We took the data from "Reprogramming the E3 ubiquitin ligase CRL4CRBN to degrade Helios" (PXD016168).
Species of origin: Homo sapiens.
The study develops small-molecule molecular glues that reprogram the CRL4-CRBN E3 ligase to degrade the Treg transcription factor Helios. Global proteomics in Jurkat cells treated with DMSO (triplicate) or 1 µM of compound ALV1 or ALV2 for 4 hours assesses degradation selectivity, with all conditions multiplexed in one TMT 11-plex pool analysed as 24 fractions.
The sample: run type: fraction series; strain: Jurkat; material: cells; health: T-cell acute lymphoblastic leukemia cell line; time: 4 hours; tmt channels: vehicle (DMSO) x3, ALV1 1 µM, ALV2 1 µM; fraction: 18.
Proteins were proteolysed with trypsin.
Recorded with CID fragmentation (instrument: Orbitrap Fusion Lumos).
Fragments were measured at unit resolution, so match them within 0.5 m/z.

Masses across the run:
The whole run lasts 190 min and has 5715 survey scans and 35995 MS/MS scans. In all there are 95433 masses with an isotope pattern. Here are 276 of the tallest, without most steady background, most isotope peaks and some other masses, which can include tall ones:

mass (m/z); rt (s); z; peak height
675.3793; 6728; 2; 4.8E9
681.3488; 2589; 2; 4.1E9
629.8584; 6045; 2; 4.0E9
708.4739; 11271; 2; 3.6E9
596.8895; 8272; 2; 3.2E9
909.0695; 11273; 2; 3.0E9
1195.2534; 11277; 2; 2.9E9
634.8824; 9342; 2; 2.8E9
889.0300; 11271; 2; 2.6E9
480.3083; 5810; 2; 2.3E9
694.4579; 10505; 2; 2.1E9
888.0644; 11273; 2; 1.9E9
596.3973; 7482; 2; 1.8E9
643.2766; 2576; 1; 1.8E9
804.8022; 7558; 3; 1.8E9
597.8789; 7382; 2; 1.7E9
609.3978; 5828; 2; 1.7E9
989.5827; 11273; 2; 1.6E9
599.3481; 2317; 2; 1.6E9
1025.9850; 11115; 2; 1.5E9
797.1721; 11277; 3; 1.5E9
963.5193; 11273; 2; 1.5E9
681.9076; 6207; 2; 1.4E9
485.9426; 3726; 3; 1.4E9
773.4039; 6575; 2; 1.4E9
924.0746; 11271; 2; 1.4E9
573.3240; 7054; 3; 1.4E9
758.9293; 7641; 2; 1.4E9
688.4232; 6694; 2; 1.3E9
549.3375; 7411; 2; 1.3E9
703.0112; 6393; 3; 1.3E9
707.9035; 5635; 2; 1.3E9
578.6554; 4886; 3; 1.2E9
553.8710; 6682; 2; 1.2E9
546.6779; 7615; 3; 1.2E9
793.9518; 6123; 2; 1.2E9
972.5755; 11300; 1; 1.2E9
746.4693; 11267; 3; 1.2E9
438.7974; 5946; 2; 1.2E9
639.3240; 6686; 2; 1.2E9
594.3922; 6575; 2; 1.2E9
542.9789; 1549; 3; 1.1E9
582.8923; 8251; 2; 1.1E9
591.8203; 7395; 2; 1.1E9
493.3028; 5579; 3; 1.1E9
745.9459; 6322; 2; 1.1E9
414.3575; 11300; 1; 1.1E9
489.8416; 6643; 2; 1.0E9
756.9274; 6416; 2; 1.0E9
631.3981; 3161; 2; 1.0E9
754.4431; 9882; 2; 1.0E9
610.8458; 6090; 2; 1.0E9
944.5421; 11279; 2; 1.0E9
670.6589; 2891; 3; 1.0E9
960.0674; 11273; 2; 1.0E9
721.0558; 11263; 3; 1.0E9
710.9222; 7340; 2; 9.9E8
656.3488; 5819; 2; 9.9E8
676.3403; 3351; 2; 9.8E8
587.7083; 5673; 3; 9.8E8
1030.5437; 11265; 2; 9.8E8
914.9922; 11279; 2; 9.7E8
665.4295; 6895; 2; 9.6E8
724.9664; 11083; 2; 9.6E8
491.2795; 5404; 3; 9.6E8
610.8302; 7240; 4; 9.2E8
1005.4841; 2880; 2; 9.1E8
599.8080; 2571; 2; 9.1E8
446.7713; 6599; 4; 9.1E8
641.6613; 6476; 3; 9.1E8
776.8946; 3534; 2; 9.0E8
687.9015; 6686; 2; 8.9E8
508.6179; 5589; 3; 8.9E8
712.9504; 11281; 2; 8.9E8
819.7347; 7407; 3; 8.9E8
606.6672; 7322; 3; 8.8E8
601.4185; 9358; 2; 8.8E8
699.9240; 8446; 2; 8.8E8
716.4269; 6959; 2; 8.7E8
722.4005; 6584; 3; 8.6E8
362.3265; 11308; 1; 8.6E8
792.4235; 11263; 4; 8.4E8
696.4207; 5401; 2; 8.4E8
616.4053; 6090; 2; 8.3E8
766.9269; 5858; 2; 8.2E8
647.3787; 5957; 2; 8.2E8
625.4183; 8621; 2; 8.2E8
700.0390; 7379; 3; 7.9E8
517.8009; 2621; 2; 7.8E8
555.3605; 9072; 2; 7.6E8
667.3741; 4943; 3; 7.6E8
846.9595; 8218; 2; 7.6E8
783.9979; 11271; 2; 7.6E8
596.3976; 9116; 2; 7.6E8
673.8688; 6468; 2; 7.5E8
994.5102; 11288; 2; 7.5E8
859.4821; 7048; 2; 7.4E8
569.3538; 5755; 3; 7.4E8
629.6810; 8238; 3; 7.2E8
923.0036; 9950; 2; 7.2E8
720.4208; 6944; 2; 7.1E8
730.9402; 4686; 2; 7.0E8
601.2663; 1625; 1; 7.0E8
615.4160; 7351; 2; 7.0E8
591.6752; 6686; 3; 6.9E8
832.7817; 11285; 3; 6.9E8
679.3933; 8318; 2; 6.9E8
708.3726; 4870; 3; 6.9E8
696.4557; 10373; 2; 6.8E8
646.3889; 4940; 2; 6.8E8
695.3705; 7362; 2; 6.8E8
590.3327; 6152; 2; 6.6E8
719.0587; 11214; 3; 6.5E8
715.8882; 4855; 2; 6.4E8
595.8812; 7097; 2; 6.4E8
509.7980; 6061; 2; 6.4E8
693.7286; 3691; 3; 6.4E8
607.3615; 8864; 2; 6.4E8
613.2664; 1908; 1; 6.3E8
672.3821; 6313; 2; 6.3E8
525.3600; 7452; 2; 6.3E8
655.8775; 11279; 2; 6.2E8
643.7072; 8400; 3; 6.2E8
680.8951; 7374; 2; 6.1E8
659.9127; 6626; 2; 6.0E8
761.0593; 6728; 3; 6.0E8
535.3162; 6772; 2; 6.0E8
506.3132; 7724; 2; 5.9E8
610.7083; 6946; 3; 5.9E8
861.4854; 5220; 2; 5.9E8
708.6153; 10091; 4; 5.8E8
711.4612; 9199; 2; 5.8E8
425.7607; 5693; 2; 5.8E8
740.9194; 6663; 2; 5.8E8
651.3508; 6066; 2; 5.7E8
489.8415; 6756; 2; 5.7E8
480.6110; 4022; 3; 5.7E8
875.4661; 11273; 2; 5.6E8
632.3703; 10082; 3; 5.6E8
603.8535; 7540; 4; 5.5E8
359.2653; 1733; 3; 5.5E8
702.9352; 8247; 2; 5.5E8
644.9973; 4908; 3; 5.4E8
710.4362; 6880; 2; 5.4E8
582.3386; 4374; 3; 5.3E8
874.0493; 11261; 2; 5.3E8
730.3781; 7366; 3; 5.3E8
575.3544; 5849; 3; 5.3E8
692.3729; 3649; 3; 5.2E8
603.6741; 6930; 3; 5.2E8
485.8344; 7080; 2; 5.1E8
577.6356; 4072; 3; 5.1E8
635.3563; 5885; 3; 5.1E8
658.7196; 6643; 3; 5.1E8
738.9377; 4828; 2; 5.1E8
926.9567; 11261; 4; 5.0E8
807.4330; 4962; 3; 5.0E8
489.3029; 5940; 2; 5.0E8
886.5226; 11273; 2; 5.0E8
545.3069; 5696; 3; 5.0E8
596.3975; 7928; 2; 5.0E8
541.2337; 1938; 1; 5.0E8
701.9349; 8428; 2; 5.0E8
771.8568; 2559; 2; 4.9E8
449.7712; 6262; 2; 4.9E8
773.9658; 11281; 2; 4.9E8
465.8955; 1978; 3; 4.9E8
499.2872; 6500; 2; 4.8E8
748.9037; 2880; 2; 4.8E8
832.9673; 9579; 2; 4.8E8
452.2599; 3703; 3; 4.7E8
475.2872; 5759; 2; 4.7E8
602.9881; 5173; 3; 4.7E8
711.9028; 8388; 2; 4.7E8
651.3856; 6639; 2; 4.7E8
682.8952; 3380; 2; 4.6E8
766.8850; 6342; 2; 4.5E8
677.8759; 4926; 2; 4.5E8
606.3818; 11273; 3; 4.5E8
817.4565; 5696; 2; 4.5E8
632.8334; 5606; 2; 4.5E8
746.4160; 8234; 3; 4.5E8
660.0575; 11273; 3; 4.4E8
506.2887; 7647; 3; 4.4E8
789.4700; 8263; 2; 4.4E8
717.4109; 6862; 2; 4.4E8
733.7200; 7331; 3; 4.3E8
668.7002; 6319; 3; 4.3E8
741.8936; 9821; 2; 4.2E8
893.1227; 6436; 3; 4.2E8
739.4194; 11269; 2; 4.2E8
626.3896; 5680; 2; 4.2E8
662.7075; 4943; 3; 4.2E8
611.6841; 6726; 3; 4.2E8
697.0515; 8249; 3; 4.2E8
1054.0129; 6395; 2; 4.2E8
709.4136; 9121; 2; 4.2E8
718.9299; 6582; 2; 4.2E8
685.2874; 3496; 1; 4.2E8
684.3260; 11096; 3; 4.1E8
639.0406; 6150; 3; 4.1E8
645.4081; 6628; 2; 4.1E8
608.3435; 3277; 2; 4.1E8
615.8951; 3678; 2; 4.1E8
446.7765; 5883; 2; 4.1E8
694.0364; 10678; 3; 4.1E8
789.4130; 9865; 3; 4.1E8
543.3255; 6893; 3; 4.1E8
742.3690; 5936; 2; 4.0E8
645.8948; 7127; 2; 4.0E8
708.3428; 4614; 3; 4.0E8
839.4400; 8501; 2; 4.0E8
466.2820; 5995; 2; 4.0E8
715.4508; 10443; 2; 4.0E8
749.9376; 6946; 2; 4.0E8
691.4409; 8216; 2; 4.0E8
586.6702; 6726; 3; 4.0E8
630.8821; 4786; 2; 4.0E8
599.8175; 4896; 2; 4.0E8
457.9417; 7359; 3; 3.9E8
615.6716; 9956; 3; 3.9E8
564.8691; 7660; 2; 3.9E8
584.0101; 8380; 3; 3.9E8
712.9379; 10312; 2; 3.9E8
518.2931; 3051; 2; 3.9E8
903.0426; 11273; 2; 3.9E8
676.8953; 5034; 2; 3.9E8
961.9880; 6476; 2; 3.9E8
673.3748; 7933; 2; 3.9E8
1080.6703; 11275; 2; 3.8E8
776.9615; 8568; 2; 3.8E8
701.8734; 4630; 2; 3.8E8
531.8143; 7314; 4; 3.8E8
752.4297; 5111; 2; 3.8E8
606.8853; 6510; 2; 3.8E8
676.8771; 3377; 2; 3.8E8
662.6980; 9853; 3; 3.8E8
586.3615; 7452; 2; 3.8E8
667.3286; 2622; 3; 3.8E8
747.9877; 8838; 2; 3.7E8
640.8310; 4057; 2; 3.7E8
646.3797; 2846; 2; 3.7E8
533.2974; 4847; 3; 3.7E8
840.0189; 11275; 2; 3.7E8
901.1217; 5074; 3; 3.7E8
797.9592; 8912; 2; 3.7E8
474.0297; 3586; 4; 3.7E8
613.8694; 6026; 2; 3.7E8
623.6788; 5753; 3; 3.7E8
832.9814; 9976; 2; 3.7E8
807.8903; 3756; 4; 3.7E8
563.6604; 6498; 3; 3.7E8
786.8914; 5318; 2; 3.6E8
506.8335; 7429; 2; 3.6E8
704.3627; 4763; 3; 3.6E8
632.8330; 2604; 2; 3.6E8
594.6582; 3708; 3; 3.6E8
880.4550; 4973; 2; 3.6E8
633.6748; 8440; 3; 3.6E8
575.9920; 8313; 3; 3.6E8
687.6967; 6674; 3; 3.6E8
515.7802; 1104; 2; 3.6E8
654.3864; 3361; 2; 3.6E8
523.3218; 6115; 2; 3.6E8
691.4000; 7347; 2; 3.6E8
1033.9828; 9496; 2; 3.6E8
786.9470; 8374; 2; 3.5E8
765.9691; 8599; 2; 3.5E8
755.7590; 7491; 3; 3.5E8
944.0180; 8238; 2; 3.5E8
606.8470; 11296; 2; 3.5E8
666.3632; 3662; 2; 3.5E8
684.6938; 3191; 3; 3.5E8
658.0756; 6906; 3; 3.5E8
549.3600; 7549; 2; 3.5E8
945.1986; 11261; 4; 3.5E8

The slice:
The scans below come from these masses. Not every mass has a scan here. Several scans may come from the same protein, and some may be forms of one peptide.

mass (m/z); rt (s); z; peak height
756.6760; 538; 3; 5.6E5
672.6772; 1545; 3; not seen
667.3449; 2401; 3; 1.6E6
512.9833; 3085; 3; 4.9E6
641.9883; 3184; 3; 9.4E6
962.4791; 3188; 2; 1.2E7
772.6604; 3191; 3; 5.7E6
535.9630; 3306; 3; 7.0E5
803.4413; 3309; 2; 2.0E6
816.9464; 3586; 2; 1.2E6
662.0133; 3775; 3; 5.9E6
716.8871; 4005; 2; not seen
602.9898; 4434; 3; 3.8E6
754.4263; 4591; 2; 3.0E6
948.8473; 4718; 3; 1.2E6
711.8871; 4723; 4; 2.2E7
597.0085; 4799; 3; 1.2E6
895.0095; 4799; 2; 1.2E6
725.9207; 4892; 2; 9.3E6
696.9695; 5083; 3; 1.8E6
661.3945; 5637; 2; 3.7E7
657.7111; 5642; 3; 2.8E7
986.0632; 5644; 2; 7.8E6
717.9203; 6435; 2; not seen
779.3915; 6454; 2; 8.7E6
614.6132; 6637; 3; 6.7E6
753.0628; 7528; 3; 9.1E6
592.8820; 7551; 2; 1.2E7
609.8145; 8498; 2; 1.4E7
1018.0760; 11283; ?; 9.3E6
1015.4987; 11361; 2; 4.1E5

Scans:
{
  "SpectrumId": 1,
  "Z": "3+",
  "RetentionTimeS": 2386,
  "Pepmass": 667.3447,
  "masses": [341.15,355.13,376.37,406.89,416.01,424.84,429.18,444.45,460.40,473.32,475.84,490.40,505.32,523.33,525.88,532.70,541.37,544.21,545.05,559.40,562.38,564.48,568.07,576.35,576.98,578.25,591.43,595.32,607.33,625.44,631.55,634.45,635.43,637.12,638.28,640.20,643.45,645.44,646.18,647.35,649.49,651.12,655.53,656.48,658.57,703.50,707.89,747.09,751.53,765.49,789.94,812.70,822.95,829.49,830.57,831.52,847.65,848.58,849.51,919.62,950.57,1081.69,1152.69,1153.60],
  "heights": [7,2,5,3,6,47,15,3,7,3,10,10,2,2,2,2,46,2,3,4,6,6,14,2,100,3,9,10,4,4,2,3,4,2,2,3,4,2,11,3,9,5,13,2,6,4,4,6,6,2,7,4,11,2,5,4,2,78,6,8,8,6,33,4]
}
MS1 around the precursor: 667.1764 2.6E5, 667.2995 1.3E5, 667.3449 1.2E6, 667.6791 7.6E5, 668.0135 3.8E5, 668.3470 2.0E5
Ranked matches:
1. (+229.16)-TLM(+15.99)SSGQMAPSSSNK(+229.16): 99%
Source protein: Proteasome adapter and scaffold protein ECM29 (ECPAS, Q5VYK3)
Ion assignments:
376.37 y1+
490.40 y2+
751.53 y5+
848.58 y6+
424.84 y6++
919.62 y7+
460.40 y7++
525.88 y8++
444.45 b2+
591.43 b3+
765.49 b5+
950.57 b7+
475.84 b7++
1081.69 b8+
541.37 b8++
1152.69 b9+
576.98 b9++
625.44 b10++
559.40 y3-H2O+
830.57 y6-H2O+
568.07 b9-H2O++
849.51 y6+ isotope
1153.60 b9+ isotope

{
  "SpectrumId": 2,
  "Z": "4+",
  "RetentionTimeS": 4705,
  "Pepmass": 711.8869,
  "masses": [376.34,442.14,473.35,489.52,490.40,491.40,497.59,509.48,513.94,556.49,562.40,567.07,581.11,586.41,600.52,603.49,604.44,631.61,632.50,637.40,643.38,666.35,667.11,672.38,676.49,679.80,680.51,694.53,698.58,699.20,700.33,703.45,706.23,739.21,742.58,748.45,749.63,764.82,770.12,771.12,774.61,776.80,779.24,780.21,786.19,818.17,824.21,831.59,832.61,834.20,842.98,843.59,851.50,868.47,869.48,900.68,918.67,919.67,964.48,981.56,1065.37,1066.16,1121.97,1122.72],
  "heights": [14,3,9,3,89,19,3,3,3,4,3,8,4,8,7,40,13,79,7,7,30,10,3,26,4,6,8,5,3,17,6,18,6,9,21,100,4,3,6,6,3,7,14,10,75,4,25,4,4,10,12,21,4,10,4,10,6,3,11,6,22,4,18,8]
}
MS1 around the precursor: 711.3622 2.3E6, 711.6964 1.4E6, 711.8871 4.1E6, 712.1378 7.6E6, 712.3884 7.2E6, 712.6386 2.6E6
Ranked matches:
1. (+229.16)-HVLTSHIDEPPTQNQSDLLNK(+229.16): 99%
Source protein: HAUS augmin-like complex subunit 6 (HAUS6, Q7Z4H7)
Ion assignments:
376.34 y1+
490.40 y2+
603.49 y3+
831.59 y5+
918.67 y6+
680.51 b4+
509.48 b7++
567.07 b8++
631.61 b9++
779.24 b12++
842.98 b13++
964.48 b15++
643.38 b15+++
672.38 b16+++
1065.37 b17++
1121.97 b18++
748.45 b18+++
786.19 b19+++
824.21 b20+++
473.35 y2-NH3+
586.41 y3-NH3+
698.58 y4-H2O+
834.20 b13-H2O++
491.40 y2+ isotope
604.44 y3+ isotope
919.67 y6+ isotope

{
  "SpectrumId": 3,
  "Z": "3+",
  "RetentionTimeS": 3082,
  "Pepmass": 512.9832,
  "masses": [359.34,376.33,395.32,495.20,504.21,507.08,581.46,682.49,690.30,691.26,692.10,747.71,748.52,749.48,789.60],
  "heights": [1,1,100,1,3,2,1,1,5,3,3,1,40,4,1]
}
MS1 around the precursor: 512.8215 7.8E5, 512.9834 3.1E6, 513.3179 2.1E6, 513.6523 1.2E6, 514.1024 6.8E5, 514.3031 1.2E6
Ranked matches:
1. (+229.16)-K(+229.16)SDPFQK(+229.16): 98%
Source protein: HAUS augmin-like complex subunit 6 (HAUS6, Q7Z4H7)
Ion assignments:
504.21 y2+
748.52 y4+
395.32 b3++
749.48 y4+ isotope

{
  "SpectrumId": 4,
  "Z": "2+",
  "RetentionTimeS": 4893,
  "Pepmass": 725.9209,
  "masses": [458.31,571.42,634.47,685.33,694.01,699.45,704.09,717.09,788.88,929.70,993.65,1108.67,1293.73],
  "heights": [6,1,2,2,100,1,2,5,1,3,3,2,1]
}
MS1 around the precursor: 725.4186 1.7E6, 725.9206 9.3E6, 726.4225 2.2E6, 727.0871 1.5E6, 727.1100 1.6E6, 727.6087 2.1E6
Ranked matches:
1. (+229.16)-IDLM(+15.99)VNSGK(+229.16): 90%
Source protein: Tubulin epsilon chain (TUBE1, Q9UJT0)
Ion assignments:
634.47 y4+
993.65 y7+
1108.67 y8+
458.31 b2+
571.42 b3+
717.09 prec-H2O++

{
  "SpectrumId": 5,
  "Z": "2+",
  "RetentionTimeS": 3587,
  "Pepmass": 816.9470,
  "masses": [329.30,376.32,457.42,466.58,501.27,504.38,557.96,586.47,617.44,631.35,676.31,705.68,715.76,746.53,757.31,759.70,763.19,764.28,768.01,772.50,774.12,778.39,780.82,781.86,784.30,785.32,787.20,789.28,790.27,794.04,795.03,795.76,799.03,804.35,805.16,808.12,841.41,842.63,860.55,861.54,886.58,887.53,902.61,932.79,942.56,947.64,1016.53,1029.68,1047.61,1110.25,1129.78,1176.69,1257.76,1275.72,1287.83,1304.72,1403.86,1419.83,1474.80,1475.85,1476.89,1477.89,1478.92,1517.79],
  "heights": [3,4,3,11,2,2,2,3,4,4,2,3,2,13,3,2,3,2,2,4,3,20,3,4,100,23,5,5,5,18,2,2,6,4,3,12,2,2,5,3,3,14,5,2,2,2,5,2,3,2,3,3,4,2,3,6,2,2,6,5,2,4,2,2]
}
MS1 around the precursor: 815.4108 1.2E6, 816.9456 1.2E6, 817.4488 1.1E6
Ranked matches:
1. (+229.16)-VQES(+27.99)ADELQK(+229.16): 90%
Source protein: ADP-ribosylation factor 5 (ARF5, P84085)
Ion assignments:
376.32 y1+
504.38 y2+
617.44 y3+
746.53 y4+
466.58 y6++
1047.61 y7+
1176.69 y8+
1304.72 y9+
329.30 b1+
457.42 b2+
586.47 b3+
772.50 b5+
887.53 b6+
1016.53 b7+
1257.76 b9+
1029.68 y7-H2O+
808.12 prec-H2O++

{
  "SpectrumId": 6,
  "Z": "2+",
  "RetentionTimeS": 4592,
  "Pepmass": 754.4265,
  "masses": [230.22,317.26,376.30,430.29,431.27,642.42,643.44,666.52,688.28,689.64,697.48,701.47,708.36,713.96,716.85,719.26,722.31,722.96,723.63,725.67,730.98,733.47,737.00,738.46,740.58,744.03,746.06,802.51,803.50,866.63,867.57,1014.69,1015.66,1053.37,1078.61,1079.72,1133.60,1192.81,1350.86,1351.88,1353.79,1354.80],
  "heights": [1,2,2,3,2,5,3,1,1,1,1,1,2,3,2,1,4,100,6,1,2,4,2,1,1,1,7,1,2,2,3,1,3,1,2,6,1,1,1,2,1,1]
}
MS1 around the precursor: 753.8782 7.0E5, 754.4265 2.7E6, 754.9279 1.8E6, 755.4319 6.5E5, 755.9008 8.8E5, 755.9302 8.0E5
Ranked matches:
1. (+229.16)-SLPDTELM(+15.99)K(+229.16): 90%
Source protein: Proliferation marker protein Ki-67 (MKI67, P46013)
Ion assignments:
376.30 y1+
866.63 y5+
317.26 b1+
430.29 b2+
642.42 b4+

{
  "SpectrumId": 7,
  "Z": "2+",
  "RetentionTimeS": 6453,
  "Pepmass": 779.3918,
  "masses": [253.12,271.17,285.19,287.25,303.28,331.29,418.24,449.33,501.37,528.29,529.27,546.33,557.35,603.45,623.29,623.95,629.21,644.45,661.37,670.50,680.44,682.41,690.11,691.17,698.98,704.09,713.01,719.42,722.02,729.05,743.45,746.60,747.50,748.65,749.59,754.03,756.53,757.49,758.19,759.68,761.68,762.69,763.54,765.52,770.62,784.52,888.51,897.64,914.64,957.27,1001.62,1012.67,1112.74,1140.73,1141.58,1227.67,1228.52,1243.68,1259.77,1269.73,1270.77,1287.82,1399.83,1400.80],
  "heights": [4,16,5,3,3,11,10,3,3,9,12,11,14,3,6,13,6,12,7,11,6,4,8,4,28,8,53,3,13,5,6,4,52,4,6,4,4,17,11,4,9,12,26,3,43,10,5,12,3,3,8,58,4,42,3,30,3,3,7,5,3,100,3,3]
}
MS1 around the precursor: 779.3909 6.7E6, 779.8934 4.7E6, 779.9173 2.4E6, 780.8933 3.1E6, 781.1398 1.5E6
Ranked matches:
1. (+229.16)-TPELNLDQFHD: 99%
Source protein: Calnexin (CANX, P27824)
Ion assignments:
271.17 y2+
418.24 y3+
546.33 y4+
661.37 y5+
888.51 y7+
1001.62 y8+
501.37 y8++
1227.67 y10+
331.29 b1+
557.35 b3+
670.50 b4+
784.52 b5+
897.64 b6+
1012.67 b7+
1140.73 b8+
1287.82 b9+
713.01 b10++
253.12 y2-H2O+
528.29 y4-H2O+
757.49 y6-NH3+
1269.73 b9-H2O+
704.09 b10-H2O++
303.28 a1+
1259.77 a9+
529.27 y4-NH3+ or a3+
770.62 prec-H2O++
1141.58 b8+ isotope
1228.52 y10+ isotope

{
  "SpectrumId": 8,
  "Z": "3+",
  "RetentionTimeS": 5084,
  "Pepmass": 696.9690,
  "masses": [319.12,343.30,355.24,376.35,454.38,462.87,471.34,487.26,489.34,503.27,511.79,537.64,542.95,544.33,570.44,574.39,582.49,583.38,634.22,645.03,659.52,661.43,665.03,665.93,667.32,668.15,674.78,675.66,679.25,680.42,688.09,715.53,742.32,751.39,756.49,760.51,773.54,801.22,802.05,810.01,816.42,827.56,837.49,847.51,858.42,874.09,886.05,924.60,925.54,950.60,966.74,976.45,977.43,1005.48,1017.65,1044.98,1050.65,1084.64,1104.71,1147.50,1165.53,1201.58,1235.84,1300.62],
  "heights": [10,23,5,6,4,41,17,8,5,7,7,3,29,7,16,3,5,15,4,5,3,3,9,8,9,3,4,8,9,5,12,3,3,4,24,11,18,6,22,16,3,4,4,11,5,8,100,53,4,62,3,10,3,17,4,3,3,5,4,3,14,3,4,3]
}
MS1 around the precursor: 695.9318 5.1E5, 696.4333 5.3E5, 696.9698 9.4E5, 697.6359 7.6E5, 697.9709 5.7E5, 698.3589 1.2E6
Ranked matches:
1. (+42.01)-M(+15.99)EPAGPC(+57.02)GFC(+57.02)PAGEVQPAR: 99%
Source protein: Zinc finger HIT domain-containing protein 2 (ZNHIT2, Q9UHR6)
Ion assignments:
343.30 y3+
471.34 y4+
570.44 y5+
756.49 y7+
827.56 y8+
924.60 y9+
462.87 y9++
1084.64 y10+
542.95 y10++
645.03 y12++
773.54 y14++
802.05 y15++
837.49 y16++
886.05 y17++
950.60 y18++
319.12 b2+
487.26 b4+
544.33 b5+
858.42 b8+
1005.48 b9+
503.27 b9++
1165.53 b10+
583.38 b10++
667.32 b12++
760.51 b14++
810.01 b15++
874.09 b16++
1147.50 b10-H2O+
574.39 b10-H2O++
751.39 b14-H2O++
925.54 y9+ isotope

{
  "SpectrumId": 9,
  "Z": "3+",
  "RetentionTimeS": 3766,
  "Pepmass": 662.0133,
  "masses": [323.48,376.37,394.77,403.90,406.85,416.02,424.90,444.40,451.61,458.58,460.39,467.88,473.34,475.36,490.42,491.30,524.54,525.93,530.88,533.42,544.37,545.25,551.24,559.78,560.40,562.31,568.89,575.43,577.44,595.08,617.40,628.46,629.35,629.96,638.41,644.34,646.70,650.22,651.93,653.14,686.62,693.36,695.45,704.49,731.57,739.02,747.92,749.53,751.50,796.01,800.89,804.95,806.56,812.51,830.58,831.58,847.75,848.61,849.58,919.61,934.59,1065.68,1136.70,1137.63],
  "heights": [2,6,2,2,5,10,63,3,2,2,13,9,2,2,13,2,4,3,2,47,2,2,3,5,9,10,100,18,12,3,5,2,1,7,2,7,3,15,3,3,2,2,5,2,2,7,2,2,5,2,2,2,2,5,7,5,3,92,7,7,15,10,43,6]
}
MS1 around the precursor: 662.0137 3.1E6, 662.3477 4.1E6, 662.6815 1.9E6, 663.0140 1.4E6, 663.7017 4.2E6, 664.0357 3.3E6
Relative to scan 1, this peptide measures about 15.99 Da lighter. The peaks in common include scan 1's y1+, y2+, y5+, y6+, y6++, y7+, y7++ and y8++. Shifted by that mass, divided by the ion's charge: scan 1's b3+ to 575.43, b5+ to 749.53, b7+ to 934.59, b7++ to 467.88, b8+ to 1065.68.
Ranked matches:
1. (+229.16)-TLMSSGQMAPSSSNK(+229.16): 99%
Source protein: Proteasome adapter and scaffold protein ECM29 (ECPAS, Q5VYK3)
Ion assignments:
376.37 y1+
490.42 y2+
577.44 y3+
751.50 y5+
848.61 y6+
424.90 y6++
919.61 y7+
460.39 y7++
525.93 y8++
444.40 b2+
575.43 b3+
749.53 b5+
934.59 b7+
467.88 b7++
1065.68 b8+
533.42 b8++
1136.70 b9+
568.89 b9++
617.40 b10++
704.49 b12++
830.58 y6-H2O+
524.54 b8-H2O++
651.93 b11-H2O++
695.45 b12-H2O++
739.02 b13-H2O++
491.30 y2+ isotope
849.58 y6+ isotope
1137.63 b9+ isotope

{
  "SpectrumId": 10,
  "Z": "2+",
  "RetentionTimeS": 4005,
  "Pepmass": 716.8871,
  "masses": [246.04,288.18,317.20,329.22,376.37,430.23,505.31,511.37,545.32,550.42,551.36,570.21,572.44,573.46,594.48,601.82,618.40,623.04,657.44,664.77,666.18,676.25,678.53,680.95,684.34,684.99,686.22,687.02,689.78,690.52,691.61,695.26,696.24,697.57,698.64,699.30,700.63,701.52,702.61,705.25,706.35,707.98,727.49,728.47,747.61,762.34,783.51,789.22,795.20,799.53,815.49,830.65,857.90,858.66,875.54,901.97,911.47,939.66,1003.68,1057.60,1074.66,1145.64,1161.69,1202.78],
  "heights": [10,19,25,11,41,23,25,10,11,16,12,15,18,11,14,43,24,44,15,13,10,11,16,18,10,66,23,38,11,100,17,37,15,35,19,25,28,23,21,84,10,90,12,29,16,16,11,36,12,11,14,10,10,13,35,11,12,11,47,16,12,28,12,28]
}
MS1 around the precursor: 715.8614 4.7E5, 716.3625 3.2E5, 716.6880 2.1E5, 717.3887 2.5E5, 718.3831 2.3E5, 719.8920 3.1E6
Ranked matches:
1. NMAIQQELEK(+229.16): 99%
Source protein: STAM-binding protein (STAMBP, O95630)
Ion assignments:
376.37 y1+
505.31 y2+
618.40 y3+
747.61 y4+
875.54 y5+
1003.68 y6+
594.48 y8++
246.04 b2+
317.20 b3+
430.23 b4+
815.49 b7+
1057.60 b9+
911.47 b8-NH3+
707.98 prec-H2O++

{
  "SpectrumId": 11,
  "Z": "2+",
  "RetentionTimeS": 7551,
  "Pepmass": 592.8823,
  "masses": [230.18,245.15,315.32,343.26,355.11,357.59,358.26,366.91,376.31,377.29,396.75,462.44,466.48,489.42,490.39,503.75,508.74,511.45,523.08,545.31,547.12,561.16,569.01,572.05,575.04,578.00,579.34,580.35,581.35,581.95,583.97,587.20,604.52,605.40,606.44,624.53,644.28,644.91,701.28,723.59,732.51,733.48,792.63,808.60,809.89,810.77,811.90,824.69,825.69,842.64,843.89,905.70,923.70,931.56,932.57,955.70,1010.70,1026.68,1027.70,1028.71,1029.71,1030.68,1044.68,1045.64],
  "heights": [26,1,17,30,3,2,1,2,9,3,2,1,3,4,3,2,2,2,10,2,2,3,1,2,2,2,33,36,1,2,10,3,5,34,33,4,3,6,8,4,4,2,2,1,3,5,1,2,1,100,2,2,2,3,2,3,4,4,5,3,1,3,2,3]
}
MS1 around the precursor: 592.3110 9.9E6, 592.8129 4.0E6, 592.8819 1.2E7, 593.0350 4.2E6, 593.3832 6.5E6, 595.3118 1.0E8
Ranked matches:
1. (+229.16)-IPAIVSLSR: 99%
Source protein: Zinc finger HIT domain-containing protein 2 (ZNHIT2, Q9UHR6)
Ion assignments:
842.64 y8+
343.26 b1+
511.45 b3+
624.53 b4+
723.59 b5+
923.70 b7+
1010.70 b8+
792.63 b6-H2O+
315.32 a1+
583.97 prec-H2O++

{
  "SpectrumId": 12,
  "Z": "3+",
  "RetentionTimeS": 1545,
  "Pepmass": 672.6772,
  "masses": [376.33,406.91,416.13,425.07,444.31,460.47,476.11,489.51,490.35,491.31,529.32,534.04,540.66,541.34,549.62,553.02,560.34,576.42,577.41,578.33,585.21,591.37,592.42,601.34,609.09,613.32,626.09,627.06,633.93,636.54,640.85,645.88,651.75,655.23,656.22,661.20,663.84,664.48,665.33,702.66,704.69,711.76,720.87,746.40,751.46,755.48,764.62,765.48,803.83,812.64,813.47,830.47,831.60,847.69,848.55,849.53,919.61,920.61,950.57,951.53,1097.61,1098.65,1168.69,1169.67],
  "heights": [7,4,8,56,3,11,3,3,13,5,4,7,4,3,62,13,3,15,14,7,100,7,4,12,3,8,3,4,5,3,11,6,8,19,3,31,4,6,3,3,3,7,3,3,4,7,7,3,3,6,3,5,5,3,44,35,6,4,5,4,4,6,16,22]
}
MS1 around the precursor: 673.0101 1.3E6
Against scan 1, the neutral mass is about 16.00 Da heavier. Shared peaks include scan 1's b7+, y1+, y2+, y5+, y6+, y6++, y7+ and y7++. Moved by the same mass, divided by the ion's charge: scan 1's b8+ to 1097.61, b8++ to 549.62, b9+ to 1168.69, b9++ to 585.21.
Ranked matches:
1. (+229.16)-TLM(+15.99)SSGQM(+15.99)APSSSNK(+229.16): 99%
Source protein: Proteasome adapter and scaffold protein ECM29 (ECPAS, Q5VYK3)
Ion assignments:
376.33 y1+
490.35 y2+
577.41 y3+
664.48 y4+
751.46 y5+
848.55 y6+
425.07 y6++
919.61 y7+
460.47 y7++
444.31 b2+
591.37 b3+
950.57 b7+
1097.61 b8+
549.62 b8++
1168.69 b9+
585.21 b9++
560.34 y3-NH3+
830.47 y6-H2O+
491.31 y2+ isotope
665.33 y4+ isotope
920.61 y7+ isotope

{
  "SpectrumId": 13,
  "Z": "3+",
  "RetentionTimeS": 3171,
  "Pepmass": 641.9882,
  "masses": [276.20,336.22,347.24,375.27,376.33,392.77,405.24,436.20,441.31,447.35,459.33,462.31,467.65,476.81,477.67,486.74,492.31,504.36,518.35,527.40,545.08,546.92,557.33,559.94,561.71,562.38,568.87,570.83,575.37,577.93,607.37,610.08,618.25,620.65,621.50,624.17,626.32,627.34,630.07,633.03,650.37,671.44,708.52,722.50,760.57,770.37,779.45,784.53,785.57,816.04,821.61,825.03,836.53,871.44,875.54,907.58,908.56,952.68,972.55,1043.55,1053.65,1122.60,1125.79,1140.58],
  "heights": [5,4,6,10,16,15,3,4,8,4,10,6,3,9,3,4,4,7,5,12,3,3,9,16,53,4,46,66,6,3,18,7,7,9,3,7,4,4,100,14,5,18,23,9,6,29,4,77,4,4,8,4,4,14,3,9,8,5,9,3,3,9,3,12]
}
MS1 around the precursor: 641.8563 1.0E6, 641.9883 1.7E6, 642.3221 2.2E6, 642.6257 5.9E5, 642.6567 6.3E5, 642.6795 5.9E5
Ranked matches:
1. (+229.16)-TQPDLPATTYDSETR: 99%
Source protein: E3 ubiquitin-protein ligase RFWD3 (RFWD3, Q6PCD5)
Ion assignments:
276.20 y2+
405.24 y3+
492.31 y4+
607.37 y5+
770.37 y6+
871.44 y7+
436.20 y7++
972.55 y8+
486.74 y8++
1043.55 y9+
1140.58 y10+
570.83 y10++
459.33 b2+
671.44 b4+
784.53 b5+
392.77 b5++
952.68 b7+
476.81 b7++
1053.65 b8+
527.40 b8++
577.93 b9++
760.57 b12++
825.03 b13++
875.54 b14++
1122.60 y10-H2O+
518.35 b8-H2O++
568.87 b9-H2O++
650.37 b10-H2O++
816.04 b13-H2O++
441.31 b2-H2O+ or b6++
785.57 b5+ isotope

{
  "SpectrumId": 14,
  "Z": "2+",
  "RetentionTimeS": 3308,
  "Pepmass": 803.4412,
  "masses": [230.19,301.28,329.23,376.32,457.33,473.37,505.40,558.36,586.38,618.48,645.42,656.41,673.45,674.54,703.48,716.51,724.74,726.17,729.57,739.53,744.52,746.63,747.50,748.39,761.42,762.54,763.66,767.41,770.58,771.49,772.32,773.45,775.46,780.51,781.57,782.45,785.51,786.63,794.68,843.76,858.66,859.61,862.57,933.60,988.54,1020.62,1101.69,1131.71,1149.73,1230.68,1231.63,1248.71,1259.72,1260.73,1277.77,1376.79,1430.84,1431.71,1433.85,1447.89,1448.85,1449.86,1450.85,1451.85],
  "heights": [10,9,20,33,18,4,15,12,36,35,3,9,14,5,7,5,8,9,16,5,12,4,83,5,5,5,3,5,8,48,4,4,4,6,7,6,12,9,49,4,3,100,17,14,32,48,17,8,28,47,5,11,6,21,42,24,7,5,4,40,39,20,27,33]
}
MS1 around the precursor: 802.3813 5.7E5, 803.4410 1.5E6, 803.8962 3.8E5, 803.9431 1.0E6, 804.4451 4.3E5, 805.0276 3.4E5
Compared with scan 5, the neutral mass is about 27.01 Da lighter. Shared peaks include that scan's b1+, b2+, b3+ and y1+. Moved by the same mass: that scan's b9+ to 1230.68, y7+ to 1020.62, y8+ to 1149.73, y9+ to 1277.77.
Ranked matches:
1. (+229.16)-VQESADELQ(+0.98)K(+229.16): 99%
Source protein: ADP-ribosylation factor 5 (ARF5, P84085)
Ion assignments:
376.32 y1+
505.40 y2+
618.48 y3+
747.50 y4+
862.57 y5+
933.60 y6+
1020.62 y7+
1149.73 y8+
1277.77 y9+
329.23 b1+
457.33 b2+
586.38 b3+
673.45 b4+
744.52 b5+
859.61 b6+
988.54 b7+
1101.69 b8+
1230.68 b9+
729.57 y4-H2O+
1131.71 y8-H2O+
1259.72 y9-H2O+
1260.73 y9-NH3+
656.41 b4-NH3+
301.28 a1+
558.36 a3+
645.42 a4+
716.51 a5+
794.68 prec-H2O++
674.54 b4+ isotope
748.39 y4+ isotope
1231.63 b9+ isotope

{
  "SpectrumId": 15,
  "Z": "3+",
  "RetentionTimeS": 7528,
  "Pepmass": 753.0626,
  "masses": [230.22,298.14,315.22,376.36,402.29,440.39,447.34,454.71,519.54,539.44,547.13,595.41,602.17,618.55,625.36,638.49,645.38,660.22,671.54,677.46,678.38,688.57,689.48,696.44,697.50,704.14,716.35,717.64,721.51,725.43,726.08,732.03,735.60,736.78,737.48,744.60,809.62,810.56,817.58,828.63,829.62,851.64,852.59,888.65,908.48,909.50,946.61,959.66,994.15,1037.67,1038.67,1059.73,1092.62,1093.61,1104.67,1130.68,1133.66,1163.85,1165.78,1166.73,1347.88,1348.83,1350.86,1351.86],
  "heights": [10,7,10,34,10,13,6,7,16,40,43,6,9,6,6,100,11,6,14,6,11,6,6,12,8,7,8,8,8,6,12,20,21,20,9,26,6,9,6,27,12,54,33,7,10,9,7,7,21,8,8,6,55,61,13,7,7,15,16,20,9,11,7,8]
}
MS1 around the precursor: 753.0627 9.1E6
Ranked matches:
1. (+229.16)-PLPSQVWQPSPDTWHPR: 99%
Source protein: Centrosomal protein of 85 kDa (CEP85, Q6P2H3)
Ion assignments:
595.41 y4+
696.44 y5+
908.48 y7+
454.71 y7++
1092.62 y9+
547.13 y9++
704.14 y11++
817.58 y13++
440.39 b2+
851.64 b6+
1037.67 b7+
1165.78 b8+
678.38 y5-H2O+
744.60 y12-H2O++
735.60 b5-NH3+
519.54 b7++ or b3-H2O+
852.59 b6+ isotope

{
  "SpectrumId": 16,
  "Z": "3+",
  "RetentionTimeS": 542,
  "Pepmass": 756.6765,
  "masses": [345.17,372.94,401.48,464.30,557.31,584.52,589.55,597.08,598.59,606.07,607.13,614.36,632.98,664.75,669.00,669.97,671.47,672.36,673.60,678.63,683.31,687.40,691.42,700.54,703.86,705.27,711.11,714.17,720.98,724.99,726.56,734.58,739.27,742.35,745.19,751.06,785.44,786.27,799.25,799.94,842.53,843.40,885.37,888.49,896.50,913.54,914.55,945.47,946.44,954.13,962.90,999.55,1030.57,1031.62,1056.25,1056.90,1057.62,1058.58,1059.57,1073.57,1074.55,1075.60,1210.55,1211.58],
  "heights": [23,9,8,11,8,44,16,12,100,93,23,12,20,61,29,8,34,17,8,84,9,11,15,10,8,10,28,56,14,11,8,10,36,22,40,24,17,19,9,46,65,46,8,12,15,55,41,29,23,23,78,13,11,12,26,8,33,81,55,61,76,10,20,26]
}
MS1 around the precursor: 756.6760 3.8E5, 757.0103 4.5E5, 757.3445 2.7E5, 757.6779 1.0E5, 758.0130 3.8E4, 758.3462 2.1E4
Ranked matches:
1. (+229.16)-N(+0.98)GGGGGGGGSGLHC(+57.02)AGNGGGGGGGPR: 85%
2. something else: 15%
Source protein: Sorting nexin-27 (SNX27, Q96L92)
Ion assignments:
557.31 y7+
614.36 y8+
671.47 y9+
785.44 y10+
842.53 y11+
913.54 y12+
1073.57 y13+
1210.55 y14+
606.07 y14++
734.58 y17++
962.90 y25++
345.17 b1+
687.40 b7+
888.49 b10+
945.47 b11+
1058.58 b12+
598.59 b13++
678.63 b14++
714.17 b15++
742.35 b16++
885.37 b20++
589.55 b13-H2O++
1030.57 a12+
896.50 y12-NH3+ or y23-H2O++
751.06 prec-H2O+++
672.36 y9+ isotope
914.55 y12+ isotope
1059.57 b12+ isotope

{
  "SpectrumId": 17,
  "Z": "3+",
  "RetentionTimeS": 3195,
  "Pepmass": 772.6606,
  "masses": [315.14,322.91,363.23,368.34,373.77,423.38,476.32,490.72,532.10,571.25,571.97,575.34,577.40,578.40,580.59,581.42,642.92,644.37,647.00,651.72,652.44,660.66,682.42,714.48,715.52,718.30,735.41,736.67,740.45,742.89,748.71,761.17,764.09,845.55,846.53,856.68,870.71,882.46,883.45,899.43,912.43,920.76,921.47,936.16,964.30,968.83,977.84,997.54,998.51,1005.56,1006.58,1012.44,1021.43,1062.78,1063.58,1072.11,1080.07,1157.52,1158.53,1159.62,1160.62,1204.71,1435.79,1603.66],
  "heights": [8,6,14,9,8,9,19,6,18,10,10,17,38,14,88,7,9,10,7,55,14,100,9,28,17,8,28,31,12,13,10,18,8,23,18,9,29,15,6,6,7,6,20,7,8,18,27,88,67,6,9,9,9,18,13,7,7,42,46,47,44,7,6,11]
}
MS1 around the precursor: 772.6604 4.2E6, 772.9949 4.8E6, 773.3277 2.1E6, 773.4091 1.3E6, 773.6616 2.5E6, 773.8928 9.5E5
Ranked matches:
1. (+229.16)-C(+57.02)ANC(+57.02)FDC(+57.02)PGC(+57.02)MHTLSTR: 99%
Source protein: Dynactin subunit 4 (DCTN4, Q9UJW0)
Ion assignments:
363.23 y3+
476.32 y4+
577.40 y5+
714.48 y6+
845.55 y7+
423.38 y7++
1005.56 y8+
532.10 y9++
1159.62 y10+
580.59 y10++
660.66 y11++
964.30 y16++
575.34 b3+
735.41 b4+
368.34 b4++
882.46 b5+
997.54 b6+
1157.52 b7+
736.67 b10++
870.71 b12++
920.76 b13++
977.84 b14++
578.40 y5+ isotope
883.45 b5+ isotope
998.51 b6+ isotope

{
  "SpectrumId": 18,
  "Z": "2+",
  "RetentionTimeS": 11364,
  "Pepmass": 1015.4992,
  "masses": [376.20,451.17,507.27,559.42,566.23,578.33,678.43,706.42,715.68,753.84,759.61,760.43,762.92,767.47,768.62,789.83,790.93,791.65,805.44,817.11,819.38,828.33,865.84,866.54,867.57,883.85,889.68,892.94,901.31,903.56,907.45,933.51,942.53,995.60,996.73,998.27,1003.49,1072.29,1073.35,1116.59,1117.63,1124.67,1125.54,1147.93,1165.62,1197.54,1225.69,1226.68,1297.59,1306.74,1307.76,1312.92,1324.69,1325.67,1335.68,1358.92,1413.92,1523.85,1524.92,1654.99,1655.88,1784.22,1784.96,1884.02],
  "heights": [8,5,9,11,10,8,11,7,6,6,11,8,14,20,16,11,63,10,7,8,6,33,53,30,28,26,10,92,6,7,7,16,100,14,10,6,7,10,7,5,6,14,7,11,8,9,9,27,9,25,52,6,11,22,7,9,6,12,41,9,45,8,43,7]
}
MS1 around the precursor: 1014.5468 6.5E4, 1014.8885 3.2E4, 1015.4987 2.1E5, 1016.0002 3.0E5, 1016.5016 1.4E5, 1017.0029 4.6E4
Ranked matches: no reliable match

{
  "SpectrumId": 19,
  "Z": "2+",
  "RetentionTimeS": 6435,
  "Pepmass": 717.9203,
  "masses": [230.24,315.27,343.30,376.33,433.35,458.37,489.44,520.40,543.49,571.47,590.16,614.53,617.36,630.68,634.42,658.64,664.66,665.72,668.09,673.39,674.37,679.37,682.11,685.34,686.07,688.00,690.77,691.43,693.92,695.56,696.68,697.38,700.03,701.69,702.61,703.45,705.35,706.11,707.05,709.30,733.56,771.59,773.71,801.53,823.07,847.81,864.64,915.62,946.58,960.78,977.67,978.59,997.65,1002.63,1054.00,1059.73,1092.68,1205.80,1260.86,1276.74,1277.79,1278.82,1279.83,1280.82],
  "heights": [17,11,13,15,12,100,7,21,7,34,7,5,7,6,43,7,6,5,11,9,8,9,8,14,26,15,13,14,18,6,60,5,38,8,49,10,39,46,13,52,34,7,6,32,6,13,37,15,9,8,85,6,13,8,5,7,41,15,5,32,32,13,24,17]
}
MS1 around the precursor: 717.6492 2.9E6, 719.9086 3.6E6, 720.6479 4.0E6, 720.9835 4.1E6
Against scan 4, the neutral mass is about 16.00 Da lighter. Shared peaks include scan 4's b2+, b3+ and y4+. Moved by the same mass: that scan's y7+ to 977.67, y8+ to 1092.68.
Ranked matches:
1. (+229.16)-IDLMVNSGK(+229.16): 99%
Source protein: Tubulin epsilon chain (TUBE1, Q9UJT0)
Ion assignments:
376.33 y1+
433.35 y2+
520.40 y3+
634.42 y4+
733.56 y5+
864.64 y6+
977.67 y7+
489.44 y7++
1092.68 y8+
343.30 b1+
458.37 b2+
571.47 b3+
702.61 b4+
801.53 b5+
915.62 b6+
1002.63 b7+
1059.73 b8+
617.36 y4-NH3+
315.27 a1+
543.49 a3+
709.30 prec-H2O++
703.45 b4+ isotope
978.59 y7+ isotope

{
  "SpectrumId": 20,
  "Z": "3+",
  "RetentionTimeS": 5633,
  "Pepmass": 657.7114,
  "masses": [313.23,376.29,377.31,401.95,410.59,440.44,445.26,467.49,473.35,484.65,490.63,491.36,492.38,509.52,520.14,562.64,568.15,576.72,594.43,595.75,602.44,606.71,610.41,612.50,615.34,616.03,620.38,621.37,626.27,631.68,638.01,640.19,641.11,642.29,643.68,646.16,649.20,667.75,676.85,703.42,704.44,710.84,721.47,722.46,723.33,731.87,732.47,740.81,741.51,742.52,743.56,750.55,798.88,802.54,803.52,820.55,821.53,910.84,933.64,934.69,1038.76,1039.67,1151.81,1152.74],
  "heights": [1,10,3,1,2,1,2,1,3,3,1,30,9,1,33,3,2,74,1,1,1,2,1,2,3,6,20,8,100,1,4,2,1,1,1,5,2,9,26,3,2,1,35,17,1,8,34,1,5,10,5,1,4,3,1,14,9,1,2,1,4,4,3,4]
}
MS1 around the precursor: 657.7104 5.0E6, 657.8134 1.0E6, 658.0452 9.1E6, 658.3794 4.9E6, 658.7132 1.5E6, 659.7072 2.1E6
Ranked matches:
1. (+229.16)-PLSSQPQAIVTEDK(+229.16): 99%
Source protein: DNA mismatch repair protein Mlh1 (MLH1, P40692)
Ion assignments:
376.29 y1+
491.36 y2+
620.38 y3+
721.47 y4+
820.55 y5+
933.64 y6+
615.34 y9++
742.52 b5+
484.65 b7++
1038.76 b8+
520.14 b8++
1151.81 b9+
576.72 b9++
626.27 b10++
676.85 b11++
473.35 y2-H2O+
703.42 y4-H2O+
802.54 y5-H2O+
667.75 b11-H2O++
731.87 b12-H2O++
377.31 y1+ isotope
492.38 y2+ isotope
621.37 y3+ isotope
722.46 y4+ isotope
743.56 b5+ isotope
803.52 y5-H2O+ isotope
934.69 y6+ isotope

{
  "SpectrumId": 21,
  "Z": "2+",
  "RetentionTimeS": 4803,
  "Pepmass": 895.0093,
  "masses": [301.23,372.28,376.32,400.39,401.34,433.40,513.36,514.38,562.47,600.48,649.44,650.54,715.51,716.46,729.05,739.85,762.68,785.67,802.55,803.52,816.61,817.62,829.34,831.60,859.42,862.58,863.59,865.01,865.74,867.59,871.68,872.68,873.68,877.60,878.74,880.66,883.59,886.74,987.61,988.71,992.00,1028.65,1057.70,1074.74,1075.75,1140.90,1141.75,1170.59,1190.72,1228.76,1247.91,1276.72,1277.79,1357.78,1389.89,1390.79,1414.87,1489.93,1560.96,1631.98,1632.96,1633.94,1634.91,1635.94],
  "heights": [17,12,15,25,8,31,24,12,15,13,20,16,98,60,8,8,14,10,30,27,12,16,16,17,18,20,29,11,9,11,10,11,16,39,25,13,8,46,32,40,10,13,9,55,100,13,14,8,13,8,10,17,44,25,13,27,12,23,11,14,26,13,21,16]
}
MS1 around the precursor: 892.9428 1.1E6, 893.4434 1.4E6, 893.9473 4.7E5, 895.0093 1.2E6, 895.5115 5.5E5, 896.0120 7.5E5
Ranked matches:
1. (+229.16)-AVLSDSPQLSEGK(+229.16): 99%
Source protein: HAUS augmin-like complex subunit 6 (HAUS6, Q7Z4H7)
Ion assignments:
376.32 y1+
433.40 y2+
562.47 y3+
649.44 y4+
762.68 y5+
987.61 y7+
1074.74 y8+
1276.72 y10+
1389.89 y11+
301.23 b1+
400.39 b2+
513.36 b3+
600.48 b4+
715.51 b5+
802.55 b6+
1057.70 y8-NH3+
372.28 a2+
401.34 b2+ isotope

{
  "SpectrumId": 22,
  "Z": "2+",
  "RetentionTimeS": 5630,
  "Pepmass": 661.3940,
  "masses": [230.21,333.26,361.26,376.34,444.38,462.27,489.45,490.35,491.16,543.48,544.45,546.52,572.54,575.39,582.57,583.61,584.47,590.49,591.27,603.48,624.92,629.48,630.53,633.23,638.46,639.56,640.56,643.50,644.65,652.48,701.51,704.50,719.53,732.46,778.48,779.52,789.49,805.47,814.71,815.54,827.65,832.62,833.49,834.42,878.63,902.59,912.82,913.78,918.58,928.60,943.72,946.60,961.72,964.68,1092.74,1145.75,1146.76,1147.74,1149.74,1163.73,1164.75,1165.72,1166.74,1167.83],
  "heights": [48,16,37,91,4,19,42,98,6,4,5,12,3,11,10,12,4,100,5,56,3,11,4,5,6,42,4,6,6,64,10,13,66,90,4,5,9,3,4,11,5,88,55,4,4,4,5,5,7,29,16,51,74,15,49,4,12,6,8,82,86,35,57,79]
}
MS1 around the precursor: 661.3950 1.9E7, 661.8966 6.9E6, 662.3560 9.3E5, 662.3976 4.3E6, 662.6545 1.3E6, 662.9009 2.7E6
Ranked matches:
1. (+229.16)-MELETIK(+229.16): 99%
Source protein: Nuclear distribution protein nudE homolog 1 (NDE1, Q9NXR1)
Ion assignments:
376.34 y1+
489.45 y2+
590.49 y3+
719.53 y4+
832.62 y5+
961.72 y6+
361.26 b1+
490.35 b2+
603.48 b3+
732.46 b4+
946.60 b6+
572.54 y3-H2O+
701.51 y4-H2O+
814.71 y5-H2O+
943.72 y6-H2O+
928.60 b6-H2O+
333.26 a1+
462.27 a2+
575.39 a3+
704.50 a4+
805.47 a5+
918.58 a6+
815.54 b5-H2O+ or y5-NH3+
652.48 prec-H2O++
491.16 b2+ isotope

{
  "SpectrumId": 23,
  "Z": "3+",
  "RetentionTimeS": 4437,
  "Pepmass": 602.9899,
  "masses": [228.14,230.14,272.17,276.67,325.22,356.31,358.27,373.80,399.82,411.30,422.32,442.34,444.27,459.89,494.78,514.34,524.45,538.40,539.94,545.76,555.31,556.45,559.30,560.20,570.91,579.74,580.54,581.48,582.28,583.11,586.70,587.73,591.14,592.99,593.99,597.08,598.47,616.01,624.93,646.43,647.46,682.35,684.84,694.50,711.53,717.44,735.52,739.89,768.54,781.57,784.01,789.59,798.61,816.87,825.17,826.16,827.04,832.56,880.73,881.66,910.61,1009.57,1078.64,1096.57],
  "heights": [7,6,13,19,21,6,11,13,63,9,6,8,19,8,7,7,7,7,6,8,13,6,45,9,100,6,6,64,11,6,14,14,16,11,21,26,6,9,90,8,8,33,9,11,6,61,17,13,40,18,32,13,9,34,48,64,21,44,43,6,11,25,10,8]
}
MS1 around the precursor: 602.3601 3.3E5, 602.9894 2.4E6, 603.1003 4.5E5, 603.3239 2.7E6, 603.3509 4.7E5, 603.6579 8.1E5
Ranked matches:
1. (+229.16)-VDDSAYESLGLRPR: 99%
Source protein: Calpain-15 (CAPN15, O75808)
Ion assignments:
272.17 y2+
598.47 y5+
711.53 y6+
356.31 y6++
798.61 y7+
399.82 y7++
545.76 y9++
581.48 y10++
624.93 y11++
682.35 y12++
739.89 y13++
444.27 b2+
559.30 b3+
646.43 b4+
717.44 b5+
880.73 b6+
1009.57 b7+
1096.57 b8+
768.54 b12++
816.87 b13++
524.45 y4-NH3+
694.50 y6-NH3+
781.57 y7-NH3+
910.61 y8-NH3+
616.01 y11-H2O++
1078.64 b8-H2O+
539.94 b8-H2O++
411.30 y3-NH3+ or y11-H2O+++
560.20 b3+ isotope
881.66 b6+ isotope

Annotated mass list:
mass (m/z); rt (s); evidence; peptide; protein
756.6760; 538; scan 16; (+229.16)-N(+0.98)GGGGGGGGSGLHC(+57.02)AGNGGGGGGGPR; SNX27
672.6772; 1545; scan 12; (+229.16)-TLM(+15.99)SSGQM(+15.99)APSSSNK(+229.16); ECPAS
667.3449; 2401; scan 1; (+229.16)-TLM(+15.99)SSGQMAPSSSNK(+229.16); ECPAS
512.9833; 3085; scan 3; (+229.16)-K(+229.16)SDPFQK(+229.16); HAUS6
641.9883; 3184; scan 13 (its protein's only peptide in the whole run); (+229.16)-TQPDLPATTYDSETR; RFWD3 (rests on one peptide)
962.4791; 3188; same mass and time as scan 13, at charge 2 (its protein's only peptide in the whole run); (+229.16)-TQPDLPATTYDSETR; RFWD3 (rests on one peptide)
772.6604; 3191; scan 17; (+229.16)-C(+57.02)ANC(+57.02)FDC(+57.02)PGC(+57.02)MHTLSTR; DCTN4
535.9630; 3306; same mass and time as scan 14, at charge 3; (+229.16)-VQESADELQ(+0.98)K(+229.16); ARF5
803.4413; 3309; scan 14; (+229.16)-VQESADELQ(+0.98)K(+229.16); ARF5
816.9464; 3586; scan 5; (+229.16)-VQES(+27.99)ADELQK(+229.16); ARF5
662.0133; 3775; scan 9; (+229.16)-TLMSSGQMAPSSSNK(+229.16); ECPAS
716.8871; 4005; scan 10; NMAIQQELEK(+229.16); STAMBP
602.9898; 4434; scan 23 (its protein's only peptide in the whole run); (+229.16)-VDDSAYESLGLRPR; CAPN15 (rests on one peptide)
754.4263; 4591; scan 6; (+229.16)-SLPDTELM(+15.99)K(+229.16); MKI67
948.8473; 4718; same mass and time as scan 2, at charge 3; (+229.16)-HVLTSHIDEPPTQNQSDLLNK(+229.16); HAUS6
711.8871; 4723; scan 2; (+229.16)-HVLTSHIDEPPTQNQSDLLNK(+229.16); HAUS6
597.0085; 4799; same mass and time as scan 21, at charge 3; (+229.16)-AVLSDSPQLSEGK(+229.16); HAUS6
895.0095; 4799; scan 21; (+229.16)-AVLSDSPQLSEGK(+229.16); HAUS6
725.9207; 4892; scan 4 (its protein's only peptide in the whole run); (+229.16)-IDLM(+15.99)VNSGK(+229.16); TUBE1 (rests on one peptide)
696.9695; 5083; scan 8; (+42.01)-M(+15.99)EPAGPC(+57.02)GFC(+57.02)PAGEVQPAR; ZNHIT2
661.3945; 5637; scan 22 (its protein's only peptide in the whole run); (+229.16)-MELETIK(+229.16); NDE1 (rests on one peptide)
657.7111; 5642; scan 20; (+229.16)-PLSSQPQAIVTEDK(+229.16); MLH1
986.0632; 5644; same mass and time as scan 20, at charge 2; (+229.16)-PLSSQPQAIVTEDK(+229.16); MLH1
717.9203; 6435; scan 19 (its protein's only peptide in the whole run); (+229.16)-IDLMVNSGK(+229.16); TUBE1 (rests on one peptide)
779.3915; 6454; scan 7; (+229.16)-TPELNLDQFHD; CANX
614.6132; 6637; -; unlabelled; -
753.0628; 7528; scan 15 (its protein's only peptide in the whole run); (+229.16)-PLPSQVWQPSPDTWHPR; CEP85 (rests on one peptide)
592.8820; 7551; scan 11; (+229.16)-IPAIVSLSR; ZNHIT2
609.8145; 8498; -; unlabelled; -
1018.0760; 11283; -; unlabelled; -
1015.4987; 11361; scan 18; unlabelled; -

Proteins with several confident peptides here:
- Scans 2, 3 and 21: 3 peptides of HAUS augmin-like complex subunit 6 (HAUS6, Q7Z4H7). These scans cover residues 529-535, 547-559 and 669-689 of its 955 residues.
- Scans 8 and 11: 2 peptides of Zinc finger HIT domain-containing protein 2 (ZNHIT2, Q9UHR6). These scans cover residues 1-19 and 196-204 of its 403 residues.